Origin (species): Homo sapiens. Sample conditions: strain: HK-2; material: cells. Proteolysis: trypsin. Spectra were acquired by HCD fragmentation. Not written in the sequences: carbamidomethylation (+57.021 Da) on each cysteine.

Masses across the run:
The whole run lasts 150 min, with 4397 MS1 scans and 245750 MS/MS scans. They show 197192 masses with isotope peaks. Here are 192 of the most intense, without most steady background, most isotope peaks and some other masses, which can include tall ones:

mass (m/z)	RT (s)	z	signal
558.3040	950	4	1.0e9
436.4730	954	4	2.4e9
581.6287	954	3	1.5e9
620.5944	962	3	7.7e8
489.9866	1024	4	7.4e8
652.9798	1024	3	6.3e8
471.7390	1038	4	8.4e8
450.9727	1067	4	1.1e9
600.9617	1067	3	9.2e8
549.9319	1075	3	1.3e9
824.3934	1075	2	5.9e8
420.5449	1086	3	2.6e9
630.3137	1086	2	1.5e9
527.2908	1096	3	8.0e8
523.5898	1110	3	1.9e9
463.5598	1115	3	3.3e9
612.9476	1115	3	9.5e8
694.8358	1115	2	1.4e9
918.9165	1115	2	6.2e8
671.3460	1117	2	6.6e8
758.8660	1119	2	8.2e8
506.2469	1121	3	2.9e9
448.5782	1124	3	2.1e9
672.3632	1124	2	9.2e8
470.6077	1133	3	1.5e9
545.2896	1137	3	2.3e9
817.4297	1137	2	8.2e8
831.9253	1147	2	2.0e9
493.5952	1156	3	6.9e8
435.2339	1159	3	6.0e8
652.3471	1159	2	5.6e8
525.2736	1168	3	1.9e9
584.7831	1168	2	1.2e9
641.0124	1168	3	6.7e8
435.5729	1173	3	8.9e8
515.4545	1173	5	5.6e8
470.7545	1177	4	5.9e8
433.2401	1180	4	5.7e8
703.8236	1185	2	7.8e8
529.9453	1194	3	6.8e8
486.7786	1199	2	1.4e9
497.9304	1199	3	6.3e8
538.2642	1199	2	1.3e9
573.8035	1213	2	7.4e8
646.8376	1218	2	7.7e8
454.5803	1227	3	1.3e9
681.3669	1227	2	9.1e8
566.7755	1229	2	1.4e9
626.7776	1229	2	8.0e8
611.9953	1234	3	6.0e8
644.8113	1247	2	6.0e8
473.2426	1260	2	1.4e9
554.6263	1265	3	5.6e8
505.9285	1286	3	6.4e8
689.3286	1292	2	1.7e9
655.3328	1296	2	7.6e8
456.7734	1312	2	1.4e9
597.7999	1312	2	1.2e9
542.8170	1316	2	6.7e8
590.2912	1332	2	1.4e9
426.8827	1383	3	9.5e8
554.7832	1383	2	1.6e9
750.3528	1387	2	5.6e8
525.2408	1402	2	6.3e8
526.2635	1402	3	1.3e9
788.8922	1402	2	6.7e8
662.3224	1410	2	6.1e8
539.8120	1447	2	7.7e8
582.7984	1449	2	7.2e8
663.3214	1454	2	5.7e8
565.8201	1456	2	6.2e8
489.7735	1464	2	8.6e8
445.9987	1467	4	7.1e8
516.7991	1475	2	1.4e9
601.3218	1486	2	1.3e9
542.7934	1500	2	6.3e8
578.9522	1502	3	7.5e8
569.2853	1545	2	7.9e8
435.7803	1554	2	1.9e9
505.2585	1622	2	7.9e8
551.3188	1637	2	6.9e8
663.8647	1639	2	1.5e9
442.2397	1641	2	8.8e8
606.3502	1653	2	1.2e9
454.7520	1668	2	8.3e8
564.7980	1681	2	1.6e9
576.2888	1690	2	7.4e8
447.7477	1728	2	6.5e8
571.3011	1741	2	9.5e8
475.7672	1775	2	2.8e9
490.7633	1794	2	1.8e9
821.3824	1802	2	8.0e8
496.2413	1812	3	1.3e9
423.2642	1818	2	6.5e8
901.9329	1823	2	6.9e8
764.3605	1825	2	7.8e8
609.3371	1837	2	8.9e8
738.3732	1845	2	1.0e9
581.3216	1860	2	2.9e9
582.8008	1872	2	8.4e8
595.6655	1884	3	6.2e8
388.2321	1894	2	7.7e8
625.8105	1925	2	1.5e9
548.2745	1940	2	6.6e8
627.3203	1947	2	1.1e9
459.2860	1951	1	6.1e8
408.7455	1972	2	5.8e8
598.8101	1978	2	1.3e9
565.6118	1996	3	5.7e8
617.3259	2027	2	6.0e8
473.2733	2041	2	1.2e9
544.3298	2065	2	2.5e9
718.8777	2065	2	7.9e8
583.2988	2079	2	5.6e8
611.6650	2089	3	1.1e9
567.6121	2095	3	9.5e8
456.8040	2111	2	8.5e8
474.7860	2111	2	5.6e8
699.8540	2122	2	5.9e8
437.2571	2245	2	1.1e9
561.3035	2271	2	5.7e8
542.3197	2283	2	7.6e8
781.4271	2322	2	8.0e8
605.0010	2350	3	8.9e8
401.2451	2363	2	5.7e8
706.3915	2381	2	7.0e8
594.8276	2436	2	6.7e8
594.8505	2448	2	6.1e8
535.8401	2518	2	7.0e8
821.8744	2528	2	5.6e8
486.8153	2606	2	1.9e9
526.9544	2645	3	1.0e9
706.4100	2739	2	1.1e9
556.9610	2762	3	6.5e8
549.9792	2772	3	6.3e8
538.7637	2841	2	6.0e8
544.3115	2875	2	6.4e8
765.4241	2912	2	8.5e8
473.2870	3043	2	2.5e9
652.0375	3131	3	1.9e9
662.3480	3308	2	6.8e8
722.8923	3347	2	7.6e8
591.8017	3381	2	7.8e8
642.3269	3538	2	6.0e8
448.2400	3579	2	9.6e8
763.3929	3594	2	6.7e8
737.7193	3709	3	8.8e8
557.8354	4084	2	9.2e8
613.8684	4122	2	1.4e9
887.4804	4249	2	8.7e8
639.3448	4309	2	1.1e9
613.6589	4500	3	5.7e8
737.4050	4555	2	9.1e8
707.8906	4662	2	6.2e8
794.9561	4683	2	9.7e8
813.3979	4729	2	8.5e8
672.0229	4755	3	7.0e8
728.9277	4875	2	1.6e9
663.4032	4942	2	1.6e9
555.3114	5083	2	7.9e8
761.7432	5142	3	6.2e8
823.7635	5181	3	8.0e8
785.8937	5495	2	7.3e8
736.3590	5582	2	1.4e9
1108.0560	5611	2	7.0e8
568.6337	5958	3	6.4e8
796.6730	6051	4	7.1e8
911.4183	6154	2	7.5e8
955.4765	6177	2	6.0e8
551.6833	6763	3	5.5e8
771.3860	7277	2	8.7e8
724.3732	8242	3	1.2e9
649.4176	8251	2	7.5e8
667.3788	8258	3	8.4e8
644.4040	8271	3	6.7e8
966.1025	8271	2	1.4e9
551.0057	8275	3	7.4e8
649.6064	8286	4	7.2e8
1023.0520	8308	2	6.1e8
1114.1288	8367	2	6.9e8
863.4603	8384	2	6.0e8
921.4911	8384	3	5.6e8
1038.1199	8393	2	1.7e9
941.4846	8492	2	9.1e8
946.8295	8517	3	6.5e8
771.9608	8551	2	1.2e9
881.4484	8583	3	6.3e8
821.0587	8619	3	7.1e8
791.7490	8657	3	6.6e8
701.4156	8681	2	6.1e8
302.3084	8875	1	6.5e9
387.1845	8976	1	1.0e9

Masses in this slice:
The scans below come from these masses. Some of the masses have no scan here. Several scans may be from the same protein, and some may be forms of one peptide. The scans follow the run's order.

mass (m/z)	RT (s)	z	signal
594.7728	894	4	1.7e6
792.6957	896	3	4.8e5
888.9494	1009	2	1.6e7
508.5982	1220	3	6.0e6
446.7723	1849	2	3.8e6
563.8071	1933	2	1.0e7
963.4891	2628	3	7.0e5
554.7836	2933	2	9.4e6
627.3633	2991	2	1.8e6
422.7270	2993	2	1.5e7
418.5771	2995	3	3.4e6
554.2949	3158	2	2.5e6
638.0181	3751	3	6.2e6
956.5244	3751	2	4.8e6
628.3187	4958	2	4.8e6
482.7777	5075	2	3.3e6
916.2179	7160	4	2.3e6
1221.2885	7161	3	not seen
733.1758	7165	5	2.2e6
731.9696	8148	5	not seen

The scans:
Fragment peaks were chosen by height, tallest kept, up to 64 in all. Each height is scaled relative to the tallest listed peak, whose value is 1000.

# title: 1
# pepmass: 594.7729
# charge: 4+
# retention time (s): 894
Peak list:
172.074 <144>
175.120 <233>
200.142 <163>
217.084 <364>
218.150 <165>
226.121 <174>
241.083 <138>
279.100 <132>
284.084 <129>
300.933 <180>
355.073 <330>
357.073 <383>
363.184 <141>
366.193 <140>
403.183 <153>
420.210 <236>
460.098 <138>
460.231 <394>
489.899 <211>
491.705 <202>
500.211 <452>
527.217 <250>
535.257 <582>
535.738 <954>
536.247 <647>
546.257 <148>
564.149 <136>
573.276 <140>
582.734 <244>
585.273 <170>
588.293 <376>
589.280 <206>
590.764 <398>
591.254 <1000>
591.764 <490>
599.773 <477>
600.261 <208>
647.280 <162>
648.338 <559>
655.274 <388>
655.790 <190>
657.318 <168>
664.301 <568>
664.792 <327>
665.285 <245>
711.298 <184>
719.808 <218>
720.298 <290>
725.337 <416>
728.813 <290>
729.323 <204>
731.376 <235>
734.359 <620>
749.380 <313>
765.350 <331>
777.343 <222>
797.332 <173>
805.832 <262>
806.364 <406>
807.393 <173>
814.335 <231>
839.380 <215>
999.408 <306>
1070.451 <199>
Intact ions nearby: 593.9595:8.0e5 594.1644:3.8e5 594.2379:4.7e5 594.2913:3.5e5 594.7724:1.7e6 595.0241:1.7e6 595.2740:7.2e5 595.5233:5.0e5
Fragment ions: [(175.12, "y(1)+"), (279.10, "int YD"), (366.19, "b(6)-H2O++"), (460.23, "y(4)+"), (491.71, "y(8)-NH3++"), (500.21, "y(8)++"), (527.22, "y(9)-NH3++"), (535.26, "b(4)+"), (535.74, "y(9)++"), (588.29, "y(5)+"), (591.25, "y(10)-NH3++"), (648.34, "b(5)+"), (655.27, "y(11)-H2O++"), (719.81, "y(12)-H2O++"), (720.30, "y(12)-NH3++"), (725.34, "y(6)+"), (728.81, "y(12)++"), (731.38, "b(6)-H2O+"), (749.38, "b(6)+"), (805.83, "y(14)-NH3++"), (814.34, "y(14)++"), (839.38, "y(7)+"), (999.41, "y(8)+"), (1070.45, "y(9)+")]
Best hit: KQYDLTGNEEQACNHQNNGR
Conf.: 0.99
Could also be: none
Source protein: DnaJ homolog subfamily B member 14 (DNAJB14, Q8TBM8)

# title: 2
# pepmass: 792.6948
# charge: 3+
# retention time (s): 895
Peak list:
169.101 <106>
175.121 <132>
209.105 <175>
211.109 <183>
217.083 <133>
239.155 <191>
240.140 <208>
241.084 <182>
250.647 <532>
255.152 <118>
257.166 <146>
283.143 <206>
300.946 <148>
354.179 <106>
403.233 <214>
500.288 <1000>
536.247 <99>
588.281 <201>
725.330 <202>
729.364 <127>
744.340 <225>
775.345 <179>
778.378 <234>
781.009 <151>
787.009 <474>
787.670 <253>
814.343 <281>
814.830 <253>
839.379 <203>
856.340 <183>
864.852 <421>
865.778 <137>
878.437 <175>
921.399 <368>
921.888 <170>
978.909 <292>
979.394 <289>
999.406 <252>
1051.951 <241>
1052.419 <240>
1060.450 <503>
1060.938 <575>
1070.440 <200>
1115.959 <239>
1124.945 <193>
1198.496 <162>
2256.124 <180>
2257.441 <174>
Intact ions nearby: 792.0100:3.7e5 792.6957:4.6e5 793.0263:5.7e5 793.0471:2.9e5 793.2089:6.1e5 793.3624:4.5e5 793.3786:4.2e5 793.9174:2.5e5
Same neutral mass as scan 1, at another charge and at about the same time. The peaks in common include that scan's y(1)+, y(5)+, y(6)+, y(7)+, y(8)+, y(9)+ and y(14)++.
Fragment ions: [(175.12, "y(1)+"), (239.16, "b(2)-H2O+"), (588.28, "y(5)+"), (725.33, "y(6)+"), (787.01, "prec-NH3+++"), (814.34, "y(14)++"), (839.38, "y(7)+"), (856.34, "y(15)-NH3++"), (864.85, "y(15)++"), (921.40, "y(16)++"), (978.91, "y(17)++"), (999.41, "y(8)+"), (1051.95, "y(18)-NH3++"), (1060.45, "y(18)++"), (1070.44, "y(9)+"), (1115.96, "y(19)-NH3++"), (1198.50, "y(10)+")]
Best hit: KQYDLTGNEEQACNHQNNGR
Conf.: 0.99
Could also be: none
Source protein: DnaJ homolog subfamily B member 14 (DNAJB14, Q8TBM8)

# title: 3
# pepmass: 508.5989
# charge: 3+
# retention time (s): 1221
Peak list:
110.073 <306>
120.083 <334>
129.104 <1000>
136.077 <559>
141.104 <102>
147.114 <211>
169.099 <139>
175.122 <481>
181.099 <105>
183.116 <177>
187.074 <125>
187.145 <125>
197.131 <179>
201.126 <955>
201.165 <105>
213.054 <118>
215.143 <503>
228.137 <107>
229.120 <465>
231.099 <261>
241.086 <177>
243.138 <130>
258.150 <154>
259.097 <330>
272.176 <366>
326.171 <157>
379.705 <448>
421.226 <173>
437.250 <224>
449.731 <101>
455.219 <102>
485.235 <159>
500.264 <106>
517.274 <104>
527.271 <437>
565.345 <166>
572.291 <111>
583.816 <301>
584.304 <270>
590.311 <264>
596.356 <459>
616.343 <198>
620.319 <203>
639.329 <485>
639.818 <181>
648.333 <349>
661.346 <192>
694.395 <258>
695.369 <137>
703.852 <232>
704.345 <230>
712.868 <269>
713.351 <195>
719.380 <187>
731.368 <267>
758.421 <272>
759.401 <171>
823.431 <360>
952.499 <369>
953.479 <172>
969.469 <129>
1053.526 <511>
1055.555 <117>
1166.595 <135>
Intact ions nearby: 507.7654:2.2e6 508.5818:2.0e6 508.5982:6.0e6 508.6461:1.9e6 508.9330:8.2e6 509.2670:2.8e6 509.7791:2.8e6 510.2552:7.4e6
Fragment ions: [(136.08, "imm Y"), (175.12, "y(1)+"), (201.13, "a(2)+"), (229.12, "b(2)+"), (437.25, "y(3)+"), (527.27, "y(8)++"), (565.35, "y(4)+"), (572.29, "b(5)+"), (583.82, "y(9)++"), (639.33, "y(10)-H2O++"), (639.82, "y(10)-NH3++"), (648.33, "y(10)++"), (694.40, "y(5)+"), (703.85, "y(11)-H2O++"), (704.35, "y(11)-NH3++"), (823.43, "y(6)+"), (1053.53, "y(8)+"), (1166.60, "y(9)+")]
Best hit: VEELTEEEKYVR
Conf.: 0.99
Could also be: none
Source protein: Small ribosomal subunit protein uS7m (MRPS7, Q9Y2R9)

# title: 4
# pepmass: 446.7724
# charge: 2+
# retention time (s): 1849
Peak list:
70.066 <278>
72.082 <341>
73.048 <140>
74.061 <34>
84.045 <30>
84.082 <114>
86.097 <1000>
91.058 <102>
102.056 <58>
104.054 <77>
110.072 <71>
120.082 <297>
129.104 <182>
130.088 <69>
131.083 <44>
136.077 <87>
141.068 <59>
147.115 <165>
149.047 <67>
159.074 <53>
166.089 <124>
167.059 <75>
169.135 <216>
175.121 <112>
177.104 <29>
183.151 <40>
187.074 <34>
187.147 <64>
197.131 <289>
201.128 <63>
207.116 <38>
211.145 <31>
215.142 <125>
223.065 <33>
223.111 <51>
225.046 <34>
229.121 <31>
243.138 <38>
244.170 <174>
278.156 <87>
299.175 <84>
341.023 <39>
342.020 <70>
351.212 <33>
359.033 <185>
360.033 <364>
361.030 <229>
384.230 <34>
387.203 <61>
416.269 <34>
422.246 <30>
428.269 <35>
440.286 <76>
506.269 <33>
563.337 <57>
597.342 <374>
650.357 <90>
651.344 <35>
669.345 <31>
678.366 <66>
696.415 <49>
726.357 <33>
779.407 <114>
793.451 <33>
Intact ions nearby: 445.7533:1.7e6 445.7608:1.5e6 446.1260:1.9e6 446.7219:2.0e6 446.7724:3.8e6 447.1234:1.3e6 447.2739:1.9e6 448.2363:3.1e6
Fragment ions: [(70.07, "imm P"), (72.08, "imm V"), (86.10, "imm L/I"), (169.14, "a(2)+"), (175.12, "y(1)+"), (197.13, "b(2)+"), (299.18, "y(5)++"), (387.20, "y(3)+"), (597.34, "y(5)+"), (696.42, "y(6)+")]
Best hit: VPVPLPDR
Conf.: 0.95
Could also be: none
Source protein: Small ribosomal subunit protein uS7m (MRPS7, Q9Y2R9)

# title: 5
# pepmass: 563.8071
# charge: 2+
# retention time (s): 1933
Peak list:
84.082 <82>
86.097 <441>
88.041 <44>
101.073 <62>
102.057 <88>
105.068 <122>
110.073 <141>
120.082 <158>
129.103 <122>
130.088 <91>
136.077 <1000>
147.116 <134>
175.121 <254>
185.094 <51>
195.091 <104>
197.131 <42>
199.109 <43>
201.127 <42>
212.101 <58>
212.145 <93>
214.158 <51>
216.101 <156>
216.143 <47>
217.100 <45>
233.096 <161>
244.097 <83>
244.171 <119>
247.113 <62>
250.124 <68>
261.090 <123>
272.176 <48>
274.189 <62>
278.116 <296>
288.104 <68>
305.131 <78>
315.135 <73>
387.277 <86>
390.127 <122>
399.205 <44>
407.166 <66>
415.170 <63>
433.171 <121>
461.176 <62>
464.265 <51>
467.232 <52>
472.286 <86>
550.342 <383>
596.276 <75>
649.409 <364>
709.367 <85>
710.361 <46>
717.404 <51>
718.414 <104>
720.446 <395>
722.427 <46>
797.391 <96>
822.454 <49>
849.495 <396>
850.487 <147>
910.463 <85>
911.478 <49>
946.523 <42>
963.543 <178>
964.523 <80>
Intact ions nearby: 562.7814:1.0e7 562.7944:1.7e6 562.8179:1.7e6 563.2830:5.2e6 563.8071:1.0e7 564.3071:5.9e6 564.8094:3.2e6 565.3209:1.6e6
Fragment ions: [(86.10, "imm L/I"), (102.06, "imm E"), (136.08, "imm Y"), (175.12, "y(1)+"), (216.10, "int NE-CO"), (244.10, "int NE"), (250.12, "a(2)+"), (261.09, "b(2)-NH3+"), (274.19, "y(2)+"), (278.12, "b(2)+"), (315.14, "int NEA"), (387.28, "y(3)+"), (390.13, "b(3)-NH3+"), (407.17, "b(3)+"), (461.18, "b(4)-NH3+"), (550.34, "y(4)+"), (649.41, "y(5)+"), (720.45, "y(6)+"), (849.50, "y(7)+"), (946.52, "y(8)-NH3+"), (963.54, "y(8)+")]
Best hit: YNEAVYLVR
Conf.: 0.99
Could also be: none
Source protein: Nuclear cap-binding protein subunit 1 (NCBP1, Q09161)

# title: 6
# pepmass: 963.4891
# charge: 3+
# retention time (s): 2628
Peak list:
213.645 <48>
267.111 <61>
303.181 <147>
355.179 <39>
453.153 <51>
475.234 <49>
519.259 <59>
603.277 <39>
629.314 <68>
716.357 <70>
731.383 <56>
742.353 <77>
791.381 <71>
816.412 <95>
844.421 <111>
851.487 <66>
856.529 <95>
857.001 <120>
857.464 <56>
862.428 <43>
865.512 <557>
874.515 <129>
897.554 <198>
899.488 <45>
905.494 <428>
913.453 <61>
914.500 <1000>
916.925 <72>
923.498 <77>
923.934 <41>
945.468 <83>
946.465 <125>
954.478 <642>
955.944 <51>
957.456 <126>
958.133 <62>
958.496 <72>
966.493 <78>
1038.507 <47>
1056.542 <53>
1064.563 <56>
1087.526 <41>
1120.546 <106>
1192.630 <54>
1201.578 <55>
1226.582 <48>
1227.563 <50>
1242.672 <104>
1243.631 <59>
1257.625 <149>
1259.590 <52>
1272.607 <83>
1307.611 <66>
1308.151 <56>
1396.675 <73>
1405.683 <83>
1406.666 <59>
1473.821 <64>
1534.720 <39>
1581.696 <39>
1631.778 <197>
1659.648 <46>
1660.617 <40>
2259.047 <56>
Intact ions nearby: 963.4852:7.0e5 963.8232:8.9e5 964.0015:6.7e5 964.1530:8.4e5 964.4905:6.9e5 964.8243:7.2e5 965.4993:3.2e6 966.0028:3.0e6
Fragment ions: [(303.18, "y(2)+"), (475.23, "y(4)+"), (603.28, "y(5)+"), (629.31, "b(11)++"), (716.36, "y(6)+"), (742.35, "b(13)++"), (816.41, "y(14)++"), (844.42, "y(7)+"), (916.93, "b(16)++"), (957.46, "prec-H2O+++"), (1120.55, "b(10)+"), (1257.63, "b(11)+"), (1405.68, "y(12)+"), (1534.72, "y(13)+"), (1631.78, "y(14)+")]
Best hit: KFACNGTVIEHPEYGEVIQLQGDQR
Conf.: 0.90
Could also be: none
Source protein: Eukaryotic translation initiation factor 1 (EIF1, P41567) (or a close relative)

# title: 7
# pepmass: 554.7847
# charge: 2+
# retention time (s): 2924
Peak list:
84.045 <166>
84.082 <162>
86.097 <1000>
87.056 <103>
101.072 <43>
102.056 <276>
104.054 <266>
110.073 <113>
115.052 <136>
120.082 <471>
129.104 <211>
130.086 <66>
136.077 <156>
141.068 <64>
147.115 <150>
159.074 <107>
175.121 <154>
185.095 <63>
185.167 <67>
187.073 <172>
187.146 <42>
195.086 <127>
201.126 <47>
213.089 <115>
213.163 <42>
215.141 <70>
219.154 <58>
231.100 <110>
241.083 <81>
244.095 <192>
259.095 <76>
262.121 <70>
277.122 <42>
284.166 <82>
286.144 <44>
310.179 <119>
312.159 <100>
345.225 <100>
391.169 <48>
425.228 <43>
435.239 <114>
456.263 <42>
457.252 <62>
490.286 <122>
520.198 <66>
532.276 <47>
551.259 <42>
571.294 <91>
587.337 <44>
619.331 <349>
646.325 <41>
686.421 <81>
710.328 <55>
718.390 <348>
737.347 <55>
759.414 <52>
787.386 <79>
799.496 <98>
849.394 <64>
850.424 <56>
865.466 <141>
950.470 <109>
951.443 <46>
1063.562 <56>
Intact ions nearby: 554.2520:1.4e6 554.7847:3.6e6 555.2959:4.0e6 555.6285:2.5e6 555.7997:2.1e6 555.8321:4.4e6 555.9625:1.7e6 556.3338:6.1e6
Fragment ions: [(84.05, "imm E-H2O"), (86.10, "imm L/I"), (87.06, "a(2)+"), (102.06, "imm E"), (104.05, "imm M"), (115.05, "b(2)+"), (120.08, "imm F"), (175.12, "y(1)+"), (187.07, "int GE"), (244.10, "b(3)+"), (277.12, "int EF"), (391.17, "b(4)+"), (490.29, "y(4)+"), (619.33, "y(5)+"), (718.39, "y(6)+"), (865.47, "y(7)+")]
Best hit: GGEFVEAMIR
Conf.: 0.99
Could also be: none
Source protein: Nuclear cap-binding protein subunit 1 (NCBP1, Q09161)

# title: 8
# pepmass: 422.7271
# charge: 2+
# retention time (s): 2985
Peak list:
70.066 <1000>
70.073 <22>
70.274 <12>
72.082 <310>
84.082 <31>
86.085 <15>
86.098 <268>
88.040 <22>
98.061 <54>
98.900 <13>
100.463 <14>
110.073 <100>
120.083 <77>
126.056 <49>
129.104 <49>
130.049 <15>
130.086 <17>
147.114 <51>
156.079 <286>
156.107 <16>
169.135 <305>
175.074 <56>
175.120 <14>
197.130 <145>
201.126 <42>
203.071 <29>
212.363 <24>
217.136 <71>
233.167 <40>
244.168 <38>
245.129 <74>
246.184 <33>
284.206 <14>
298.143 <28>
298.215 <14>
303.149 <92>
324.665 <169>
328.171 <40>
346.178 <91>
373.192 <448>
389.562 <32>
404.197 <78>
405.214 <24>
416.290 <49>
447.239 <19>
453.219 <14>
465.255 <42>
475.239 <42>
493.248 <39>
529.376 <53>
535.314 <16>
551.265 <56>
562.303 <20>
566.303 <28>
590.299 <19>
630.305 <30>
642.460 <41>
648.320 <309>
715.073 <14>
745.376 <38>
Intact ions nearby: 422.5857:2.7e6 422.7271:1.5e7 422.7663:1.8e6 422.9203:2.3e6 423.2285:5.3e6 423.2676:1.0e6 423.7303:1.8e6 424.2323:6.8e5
Fragment ions: [(70.07, "imm P"), (72.08, "imm V"), (110.07, "imm H"), (120.08, "imm F"), (156.08, "y(1)+"), (169.14, "a(2)+"), (197.13, "b(2)+"), (217.14, "int PF-CO"), (245.13, "int PF"), (303.15, "y(2)+"), (324.67, "y(5)++"), (328.17, "int PFT-H2O"), (346.18, "int PFT"), (373.19, "y(6)++"), (404.20, "y(3)+"), (493.25, "int PFTF"), (551.27, "y(4)+"), (630.31, "y(5)-H2O+"), (648.32, "y(5)+"), (745.38, "y(6)+")]
Best hit: VPPFTFH
Conf.: 0.99
Could also be: none
Source protein: Caveolae-associated protein 1 (CAVIN1, Q6NZI2)

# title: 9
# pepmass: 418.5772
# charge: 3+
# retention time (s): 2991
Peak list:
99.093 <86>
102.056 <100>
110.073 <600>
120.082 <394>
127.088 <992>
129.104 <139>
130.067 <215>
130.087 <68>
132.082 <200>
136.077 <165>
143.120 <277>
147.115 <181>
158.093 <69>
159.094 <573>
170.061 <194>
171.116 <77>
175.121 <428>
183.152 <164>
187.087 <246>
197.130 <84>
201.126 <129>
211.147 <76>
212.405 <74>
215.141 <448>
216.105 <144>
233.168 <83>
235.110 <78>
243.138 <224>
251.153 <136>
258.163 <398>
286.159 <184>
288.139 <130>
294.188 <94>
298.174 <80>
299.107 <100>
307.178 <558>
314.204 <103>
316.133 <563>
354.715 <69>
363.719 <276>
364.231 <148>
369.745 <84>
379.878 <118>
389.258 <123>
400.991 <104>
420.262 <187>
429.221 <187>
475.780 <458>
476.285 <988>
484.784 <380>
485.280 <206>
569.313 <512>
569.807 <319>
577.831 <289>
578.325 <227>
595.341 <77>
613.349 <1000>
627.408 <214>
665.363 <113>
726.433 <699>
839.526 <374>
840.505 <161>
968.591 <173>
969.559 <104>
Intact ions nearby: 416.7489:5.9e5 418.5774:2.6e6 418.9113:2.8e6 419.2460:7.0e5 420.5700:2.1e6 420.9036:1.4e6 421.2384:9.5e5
Fragment ions: [(102.06, "imm E"), (110.07, "imm H"), (158.09, "y(1)-NH3+"), (159.09, "imm W"), (175.12, "y(1)+"), (197.13, "int TI-H2O"), (215.14, "int TI"), (243.14, "int EI"), (251.15, "int LH"), (258.16, "a(2)+"), (286.16, "b(2)+"), (288.14, "int WE-CO"), (298.17, "y(5)-H2O++"), (307.18, "y(5)++"), (316.13, "int WE"), (354.72, "y(6)-H2O++"), (363.72, "y(6)++"), (389.26, "y(3)+"), (420.26, "y(7)++"), (475.78, "y(8)-H2O++"), (476.29, "y(4)+"), (484.78, "y(8)++"), (569.31, "y(9)-NH3++"), (577.83, "y(9)++"), (595.34, "y(5)-H2O+"), (613.35, "y(5)+"), (726.43, "y(6)+"), (839.53, "y(7)+")]
Best hit: VWEILHSTIR
Conf.: 0.99
Could also be: none
Source protein: Nuclear cap-binding protein subunit 1 (NCBP1, Q09161)

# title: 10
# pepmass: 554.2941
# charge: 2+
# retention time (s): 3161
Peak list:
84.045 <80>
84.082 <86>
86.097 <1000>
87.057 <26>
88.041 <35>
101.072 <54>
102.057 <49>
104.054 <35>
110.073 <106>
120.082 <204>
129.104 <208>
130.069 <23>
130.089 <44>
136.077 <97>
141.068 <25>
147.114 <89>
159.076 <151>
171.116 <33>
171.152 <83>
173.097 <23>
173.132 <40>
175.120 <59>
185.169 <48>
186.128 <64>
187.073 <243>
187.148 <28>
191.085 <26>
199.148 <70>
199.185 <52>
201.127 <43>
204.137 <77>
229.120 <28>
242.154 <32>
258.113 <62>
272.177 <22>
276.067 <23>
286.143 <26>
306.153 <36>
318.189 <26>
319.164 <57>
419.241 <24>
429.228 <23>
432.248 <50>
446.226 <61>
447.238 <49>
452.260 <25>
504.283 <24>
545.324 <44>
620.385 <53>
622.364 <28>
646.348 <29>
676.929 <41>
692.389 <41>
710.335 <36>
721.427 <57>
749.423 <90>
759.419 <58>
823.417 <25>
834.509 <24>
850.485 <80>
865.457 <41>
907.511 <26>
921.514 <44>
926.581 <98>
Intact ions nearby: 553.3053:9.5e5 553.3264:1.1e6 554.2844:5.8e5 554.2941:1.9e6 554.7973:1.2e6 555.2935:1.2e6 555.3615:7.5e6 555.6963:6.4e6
Fragment ions: [(84.08, "imm K-NH3"), (86.10, "imm L/I"), (88.04, "a(1)+"), (120.08, "imm F"), (129.10, "y(1)-H2O+"), (130.09, "y(1)-NH3+"), (147.11, "y(1)+"), (159.08, "a(2)+"), (187.07, "b(2)+"), (201.13, "int LD-CO"), (204.14, "y(2)+"), (229.12, "int LD"), (258.11, "b(3)+"), (286.14, "int LDG"), (319.16, "y(3)+"), (432.25, "y(4)+"), (452.26, "y(9)-H2O++"), (545.32, "y(5)+"), (692.39, "y(6)+"), (749.42, "y(7)+"), (850.49, "y(8)+"), (921.51, "y(9)+")]
Best hit: DAATGFLLDGK
Conf.: 0.99
Could also be: none
Source protein: Serine/threonine-protein kinase 11-interacting protein (STK11IP, Q8N1F8)

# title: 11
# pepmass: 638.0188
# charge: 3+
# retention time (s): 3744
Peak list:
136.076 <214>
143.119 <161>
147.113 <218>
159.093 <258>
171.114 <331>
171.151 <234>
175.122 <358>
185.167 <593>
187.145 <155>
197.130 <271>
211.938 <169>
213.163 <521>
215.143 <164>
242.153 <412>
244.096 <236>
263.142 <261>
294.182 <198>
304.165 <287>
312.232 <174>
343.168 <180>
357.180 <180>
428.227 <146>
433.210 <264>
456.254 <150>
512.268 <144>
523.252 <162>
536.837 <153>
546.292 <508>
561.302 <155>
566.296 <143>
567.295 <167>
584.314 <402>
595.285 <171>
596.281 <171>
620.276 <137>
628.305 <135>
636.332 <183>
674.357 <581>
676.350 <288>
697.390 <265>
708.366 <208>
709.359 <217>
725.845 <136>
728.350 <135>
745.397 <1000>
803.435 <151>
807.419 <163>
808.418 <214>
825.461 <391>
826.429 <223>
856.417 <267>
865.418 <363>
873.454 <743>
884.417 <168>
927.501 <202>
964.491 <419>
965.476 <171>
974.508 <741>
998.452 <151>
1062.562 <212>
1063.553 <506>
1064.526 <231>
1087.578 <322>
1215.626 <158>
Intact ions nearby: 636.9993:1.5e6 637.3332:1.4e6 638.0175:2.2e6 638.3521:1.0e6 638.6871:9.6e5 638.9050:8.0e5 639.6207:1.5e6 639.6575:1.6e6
Fragment ions: [(143.12, "a(2)+"), (171.11, "b(2)+"), (175.12, "y(1)+"), (187.15, "int LT-CO"), (197.13, "int LT-H2O"), (215.14, "int LT"), (242.15, "b(3)+"), (244.10, "int DQ"), (304.17, "y(2)+"), (343.17, "int VDQ"), (357.18, "int DQI"), (428.23, "y(7)-H2O++"), (433.21, "y(3)+"), (456.25, "b(5)+"), (546.29, "y(4)+"), (566.30, "b(6)-H2O+"), (567.30, "b(6)-NH3+"), (584.31, "b(6)+"), (674.36, "y(5)+"), (697.39, "b(7)+"), (728.35, "y(6)-NH3+"), (745.40, "y(6)+"), (808.42, "b(8)-NH3+"), (825.46, "b(8)+"), (856.42, "y(7)-NH3+"), (873.45, "y(7)+"), (974.51, "y(8)+"), (1087.58, "y(9)+"), (1215.63, "y(10)+")]
Best hit: IGAVDQIQLTQAQLEER
Conf.: 0.99
Could also be: none
Source protein: Caveolae-associated protein 1 (CAVIN1, Q6NZI2)

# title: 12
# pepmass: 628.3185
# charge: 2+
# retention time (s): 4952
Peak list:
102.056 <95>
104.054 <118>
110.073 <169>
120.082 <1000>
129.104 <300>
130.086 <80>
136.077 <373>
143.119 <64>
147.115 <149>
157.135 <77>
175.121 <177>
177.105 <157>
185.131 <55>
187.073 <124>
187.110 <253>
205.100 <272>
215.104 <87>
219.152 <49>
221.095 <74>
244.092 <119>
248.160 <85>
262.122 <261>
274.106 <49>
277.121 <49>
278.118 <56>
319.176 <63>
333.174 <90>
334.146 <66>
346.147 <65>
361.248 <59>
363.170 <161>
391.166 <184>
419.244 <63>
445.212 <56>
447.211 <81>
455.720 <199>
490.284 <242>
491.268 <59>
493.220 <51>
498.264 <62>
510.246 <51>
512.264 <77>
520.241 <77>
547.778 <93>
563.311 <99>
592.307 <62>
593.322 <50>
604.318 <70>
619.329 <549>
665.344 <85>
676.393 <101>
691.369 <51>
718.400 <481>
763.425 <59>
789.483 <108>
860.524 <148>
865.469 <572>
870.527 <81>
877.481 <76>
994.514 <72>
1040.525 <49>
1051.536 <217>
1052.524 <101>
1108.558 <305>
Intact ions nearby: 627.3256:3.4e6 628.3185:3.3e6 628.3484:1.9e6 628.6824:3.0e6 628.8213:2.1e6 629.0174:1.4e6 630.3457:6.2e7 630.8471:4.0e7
Relative to scan 7, the neutral mass is about 147.07 Da heavier. Recurring here: that scan's y(1)+, y(4)+, y(5)+, y(6)+ and y(7)+. Moved by the same mass: that scan's b(2)+ to 262.12 (b(3)+ here), b(3)+ to 391.17 (b(4)+ here).
Fragment ions: [(102.06, "imm E"), (104.05, "imm M"), (120.08, "imm F"), (175.12, "y(1)+"), (177.11, "a(2)+"), (187.07, "int GE"), (205.10, "b(2)+"), (262.12, "b(3)+"), (277.12, "int EF"), (334.15, "int GEF"), (363.17, "a(4)+"), (391.17, "b(4)+"), (419.24, "y(3)+"), (490.28, "y(4)+"), (619.33, "y(5)+"), (718.40, "y(6)+"), (865.47, "y(7)+"), (994.51, "y(8)+"), (1051.54, "y(9)+"), (1108.56, "y(10)+")]
Best hit: FGGEFVEAMIR
Conf.: 0.99
Could also be: none
Source protein: Nuclear cap-binding protein subunit 1 (NCBP1, Q09161)

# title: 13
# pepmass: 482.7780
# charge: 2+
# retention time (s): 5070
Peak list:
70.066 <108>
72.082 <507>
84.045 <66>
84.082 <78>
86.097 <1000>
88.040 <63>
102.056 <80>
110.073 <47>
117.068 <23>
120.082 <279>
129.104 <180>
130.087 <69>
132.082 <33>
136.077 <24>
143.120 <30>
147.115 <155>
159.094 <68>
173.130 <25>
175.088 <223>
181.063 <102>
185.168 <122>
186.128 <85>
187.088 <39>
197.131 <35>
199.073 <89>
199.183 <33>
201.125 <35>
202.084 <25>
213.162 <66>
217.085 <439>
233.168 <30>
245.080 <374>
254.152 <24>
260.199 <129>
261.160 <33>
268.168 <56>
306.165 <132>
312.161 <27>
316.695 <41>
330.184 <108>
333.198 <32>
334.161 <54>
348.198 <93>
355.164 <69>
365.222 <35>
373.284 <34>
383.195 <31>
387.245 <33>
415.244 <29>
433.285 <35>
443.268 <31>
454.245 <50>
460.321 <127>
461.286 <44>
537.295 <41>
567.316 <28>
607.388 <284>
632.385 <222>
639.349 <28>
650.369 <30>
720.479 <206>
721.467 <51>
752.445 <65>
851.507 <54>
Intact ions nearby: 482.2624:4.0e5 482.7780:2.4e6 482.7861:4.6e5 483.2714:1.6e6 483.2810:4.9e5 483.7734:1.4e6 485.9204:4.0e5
Fragment ions: [(84.05, "imm E-H2O"), (84.08, "imm K-NH3"), (86.10, "imm L/I"), (88.04, "a(1)+"), (102.06, "imm E"), (120.08, "imm F"), (129.10, "y(1)-H2O+"), (130.09, "y(1)-NH3+"), (147.12, "y(1)+"), (173.13, "int SI-CO"), (201.13, "int SI"), (217.09, "a(2)+"), (245.08, "b(2)+"), (260.20, "y(2)+"), (330.18, "int IFS-H2O"), (348.20, "int IFS"), (373.28, "y(3)+"), (460.32, "y(4)+"), (607.39, "y(5)+"), (720.48, "y(6)+")]
Best hit: DEIFSILK
Conf.: 0.99
Could also be: none
Source protein: Nuclear cap-binding protein subunit 1 (NCBP1, Q09161)

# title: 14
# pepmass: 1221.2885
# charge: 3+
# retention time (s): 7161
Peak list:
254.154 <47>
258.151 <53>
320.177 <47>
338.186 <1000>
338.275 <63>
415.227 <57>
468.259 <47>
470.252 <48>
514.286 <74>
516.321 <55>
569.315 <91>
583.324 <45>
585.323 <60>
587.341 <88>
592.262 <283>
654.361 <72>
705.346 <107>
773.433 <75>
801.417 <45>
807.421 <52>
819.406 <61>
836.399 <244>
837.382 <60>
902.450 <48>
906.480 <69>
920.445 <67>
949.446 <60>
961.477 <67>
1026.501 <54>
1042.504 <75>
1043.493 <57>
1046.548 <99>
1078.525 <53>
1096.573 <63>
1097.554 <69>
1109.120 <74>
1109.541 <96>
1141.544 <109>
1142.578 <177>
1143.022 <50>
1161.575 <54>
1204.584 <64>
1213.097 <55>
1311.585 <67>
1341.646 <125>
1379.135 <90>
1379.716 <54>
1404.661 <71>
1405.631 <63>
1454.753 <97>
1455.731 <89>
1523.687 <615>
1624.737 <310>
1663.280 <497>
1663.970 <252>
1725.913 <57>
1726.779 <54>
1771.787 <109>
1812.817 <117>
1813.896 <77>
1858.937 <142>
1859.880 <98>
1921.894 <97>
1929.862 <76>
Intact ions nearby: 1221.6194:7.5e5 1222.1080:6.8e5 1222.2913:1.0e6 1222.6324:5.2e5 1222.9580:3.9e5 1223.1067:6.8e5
Fragment ions: [(320.18, "b(3)-H2O+"), (338.19, "b(3)+"), (516.32, "y(4)+"), (569.32, "int PMLQV"), (587.34, "y(5)+"), (773.43, "y(6)+"), (807.42, "b(7)+"), (906.48, "b(8)+"), (1046.55, "y(8)+"), (1161.58, "y(9)+")]
Best hit: THVPMLQVWTADKPHPQEEYLDCLWAQIQK
Conf.: 0.90
Could also be: none
Source protein: Nuclear cap-binding protein subunit 1 (NCBP1, Q09161)

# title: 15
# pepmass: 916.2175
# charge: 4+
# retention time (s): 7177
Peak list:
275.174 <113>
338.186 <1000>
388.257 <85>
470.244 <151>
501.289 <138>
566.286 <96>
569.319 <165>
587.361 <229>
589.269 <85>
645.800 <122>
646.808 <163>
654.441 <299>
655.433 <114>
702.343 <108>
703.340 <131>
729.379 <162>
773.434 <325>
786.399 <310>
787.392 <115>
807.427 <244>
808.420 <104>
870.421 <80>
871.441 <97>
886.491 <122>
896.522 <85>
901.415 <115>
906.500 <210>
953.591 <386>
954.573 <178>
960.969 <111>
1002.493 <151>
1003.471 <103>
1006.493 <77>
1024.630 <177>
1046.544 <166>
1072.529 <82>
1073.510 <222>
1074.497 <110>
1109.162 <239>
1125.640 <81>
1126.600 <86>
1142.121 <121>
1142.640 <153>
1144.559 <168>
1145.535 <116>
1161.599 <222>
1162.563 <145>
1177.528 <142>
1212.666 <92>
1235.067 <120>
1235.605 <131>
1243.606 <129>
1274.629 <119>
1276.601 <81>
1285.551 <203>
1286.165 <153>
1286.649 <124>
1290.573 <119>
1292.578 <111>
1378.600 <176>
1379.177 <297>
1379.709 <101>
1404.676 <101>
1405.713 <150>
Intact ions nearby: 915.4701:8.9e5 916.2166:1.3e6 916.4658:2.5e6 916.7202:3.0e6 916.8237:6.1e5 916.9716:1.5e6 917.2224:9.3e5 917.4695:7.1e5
The same neutral mass as scan 14, in a different charge state and at about the same time. Shared peaks include that scan's b(3)+, b(7)+, b(8)+, y(6)+, y(8)+ and y(9)+.
Fragment ions: [(275.17, "y(2)+"), (338.19, "b(3)+"), (388.26, "y(3)+"), (470.24, "int PMLQ"), (566.29, "b(5)+"), (569.32, "int PMLQV"), (587.36, "y(5)+"), (773.43, "y(6)+"), (807.43, "b(7)+"), (871.44, "b(15)++"), (906.50, "b(8)+"), (960.97, "y(15)++"), (1046.54, "y(8)+"), (1144.56, "y(9)-NH3+"), (1161.60, "y(9)+"), (1276.60, "y(21)-H2O++"), (1379.71, "b(12)+")]
Best hit: THVPMLQVWTADKPHPQEEYLDCLWAQIQK
Conf.: 0.90
Could also be: none
Source protein: Nuclear cap-binding protein subunit 1 (NCBP1, Q09161)

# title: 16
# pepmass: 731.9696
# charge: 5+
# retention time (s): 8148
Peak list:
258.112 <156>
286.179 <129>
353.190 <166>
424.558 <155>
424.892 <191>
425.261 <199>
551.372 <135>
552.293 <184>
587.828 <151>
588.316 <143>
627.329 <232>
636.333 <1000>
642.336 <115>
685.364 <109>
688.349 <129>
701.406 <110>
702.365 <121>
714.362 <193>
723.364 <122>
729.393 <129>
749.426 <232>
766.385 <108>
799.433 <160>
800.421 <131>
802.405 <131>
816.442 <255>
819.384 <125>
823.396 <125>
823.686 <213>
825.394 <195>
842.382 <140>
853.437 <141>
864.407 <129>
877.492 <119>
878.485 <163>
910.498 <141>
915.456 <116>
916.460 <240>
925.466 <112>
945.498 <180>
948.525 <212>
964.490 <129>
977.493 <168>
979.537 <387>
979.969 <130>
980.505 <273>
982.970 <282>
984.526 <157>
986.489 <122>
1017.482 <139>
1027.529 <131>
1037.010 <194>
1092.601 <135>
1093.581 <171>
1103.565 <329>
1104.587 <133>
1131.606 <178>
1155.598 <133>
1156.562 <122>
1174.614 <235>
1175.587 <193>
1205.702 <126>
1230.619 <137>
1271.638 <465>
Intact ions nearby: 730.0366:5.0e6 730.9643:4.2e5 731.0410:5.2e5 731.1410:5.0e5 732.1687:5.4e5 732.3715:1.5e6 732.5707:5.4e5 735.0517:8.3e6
Fragment ions: [(258.11, "int ADA"), (286.18, "a(3)+"), (424.56, "y(11)+++"), (424.89, "y(11)+++ isotope"), (425.26, "y(3)+"), (627.33, "y(11)-H2O++"), (636.33, "y(11)++"), (701.41, "y(5)+"), (749.43, "y(13)++"), (816.44, "y(6)+"), (945.50, "y(7)+"), (1027.53, "y(19)-NH3++"), (1103.57, "y(9)+"), (1156.56, "y(10)-H2O+"), (1174.61, "y(10)+"), (1271.64, "y(11)+")]
Best hit: [Acetyl]-SAIQNLHSFDPFADASKGDDLLPAGTEDYIHIR
Conf.: 0.60
Could also be: none
Source protein: Eukaryotic translation initiation factor 1 (EIF1, P41567), if the peptide is right

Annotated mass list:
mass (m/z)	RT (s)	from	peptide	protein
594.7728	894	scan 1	KQYDLTGNEEQACNHQNNGR	DNAJB14
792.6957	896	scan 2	KQYDLTGNEEQACNHQNNGR	DNAJB14
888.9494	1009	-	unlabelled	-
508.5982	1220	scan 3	VEELTEEEKYVR	MRPS7
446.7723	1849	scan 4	VPVPLPDR	MRPS7
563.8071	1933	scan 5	YNEAVYLVR	NCBP1
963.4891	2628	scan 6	KFACNGTVIEHPEYGEVIQLQGDQR	EIF1 (or a close relative)
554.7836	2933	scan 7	GGEFVEAMIR	NCBP1
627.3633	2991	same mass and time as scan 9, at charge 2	VWEILHSTIR	NCBP1
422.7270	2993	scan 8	VPPFTFH	CAVIN1
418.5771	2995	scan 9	VWEILHSTIR	NCBP1
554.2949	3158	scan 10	DAATGFLLDGK	STK11IP
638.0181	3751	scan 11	IGAVDQIQLTQAQLEER	CAVIN1
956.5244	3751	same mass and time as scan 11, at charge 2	IGAVDQIQLTQAQLEER	CAVIN1
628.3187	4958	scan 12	FGGEFVEAMIR	NCBP1
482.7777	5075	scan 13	DEIFSILK	NCBP1
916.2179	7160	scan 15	THVPMLQVWTADKPHPQEEYLDCLWAQIQK	NCBP1
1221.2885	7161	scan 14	THVPMLQVWTADKPHPQEEYLDCLWAQIQK	NCBP1
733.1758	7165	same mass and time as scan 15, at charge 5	THVPMLQVWTADKPHPQEEYLDCLWAQIQK	NCBP1
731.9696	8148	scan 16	[Acetyl]-SAIQNLHSFDPFADASKGDDLLPAGTEDYIHIR (uncertain)	EIF1, if the peptide is right

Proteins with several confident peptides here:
- Scans 3 and 4: 2 peptides of Small ribosomal subunit protein uS7m (MRPS7, Q9Y2R9). These scans cover residues 55-66 and 170-177 of its 242 residues.
- Scans 5, 7, 9, 12, 13, 14 and 15: 6 peptides of Nuclear cap-binding protein subunit 1 (NCBP1, Q09161). These scans cover residues 100-110, 121-129, 209-238, 515-522 and 637-646 of its 790 residues.
- Scans 8 and 11: 2 peptides of Caveolae-associated protein 1 (CAVIN1, Q6NZI2). These scans cover residues 62-78 and 318-324 of its 390 residues.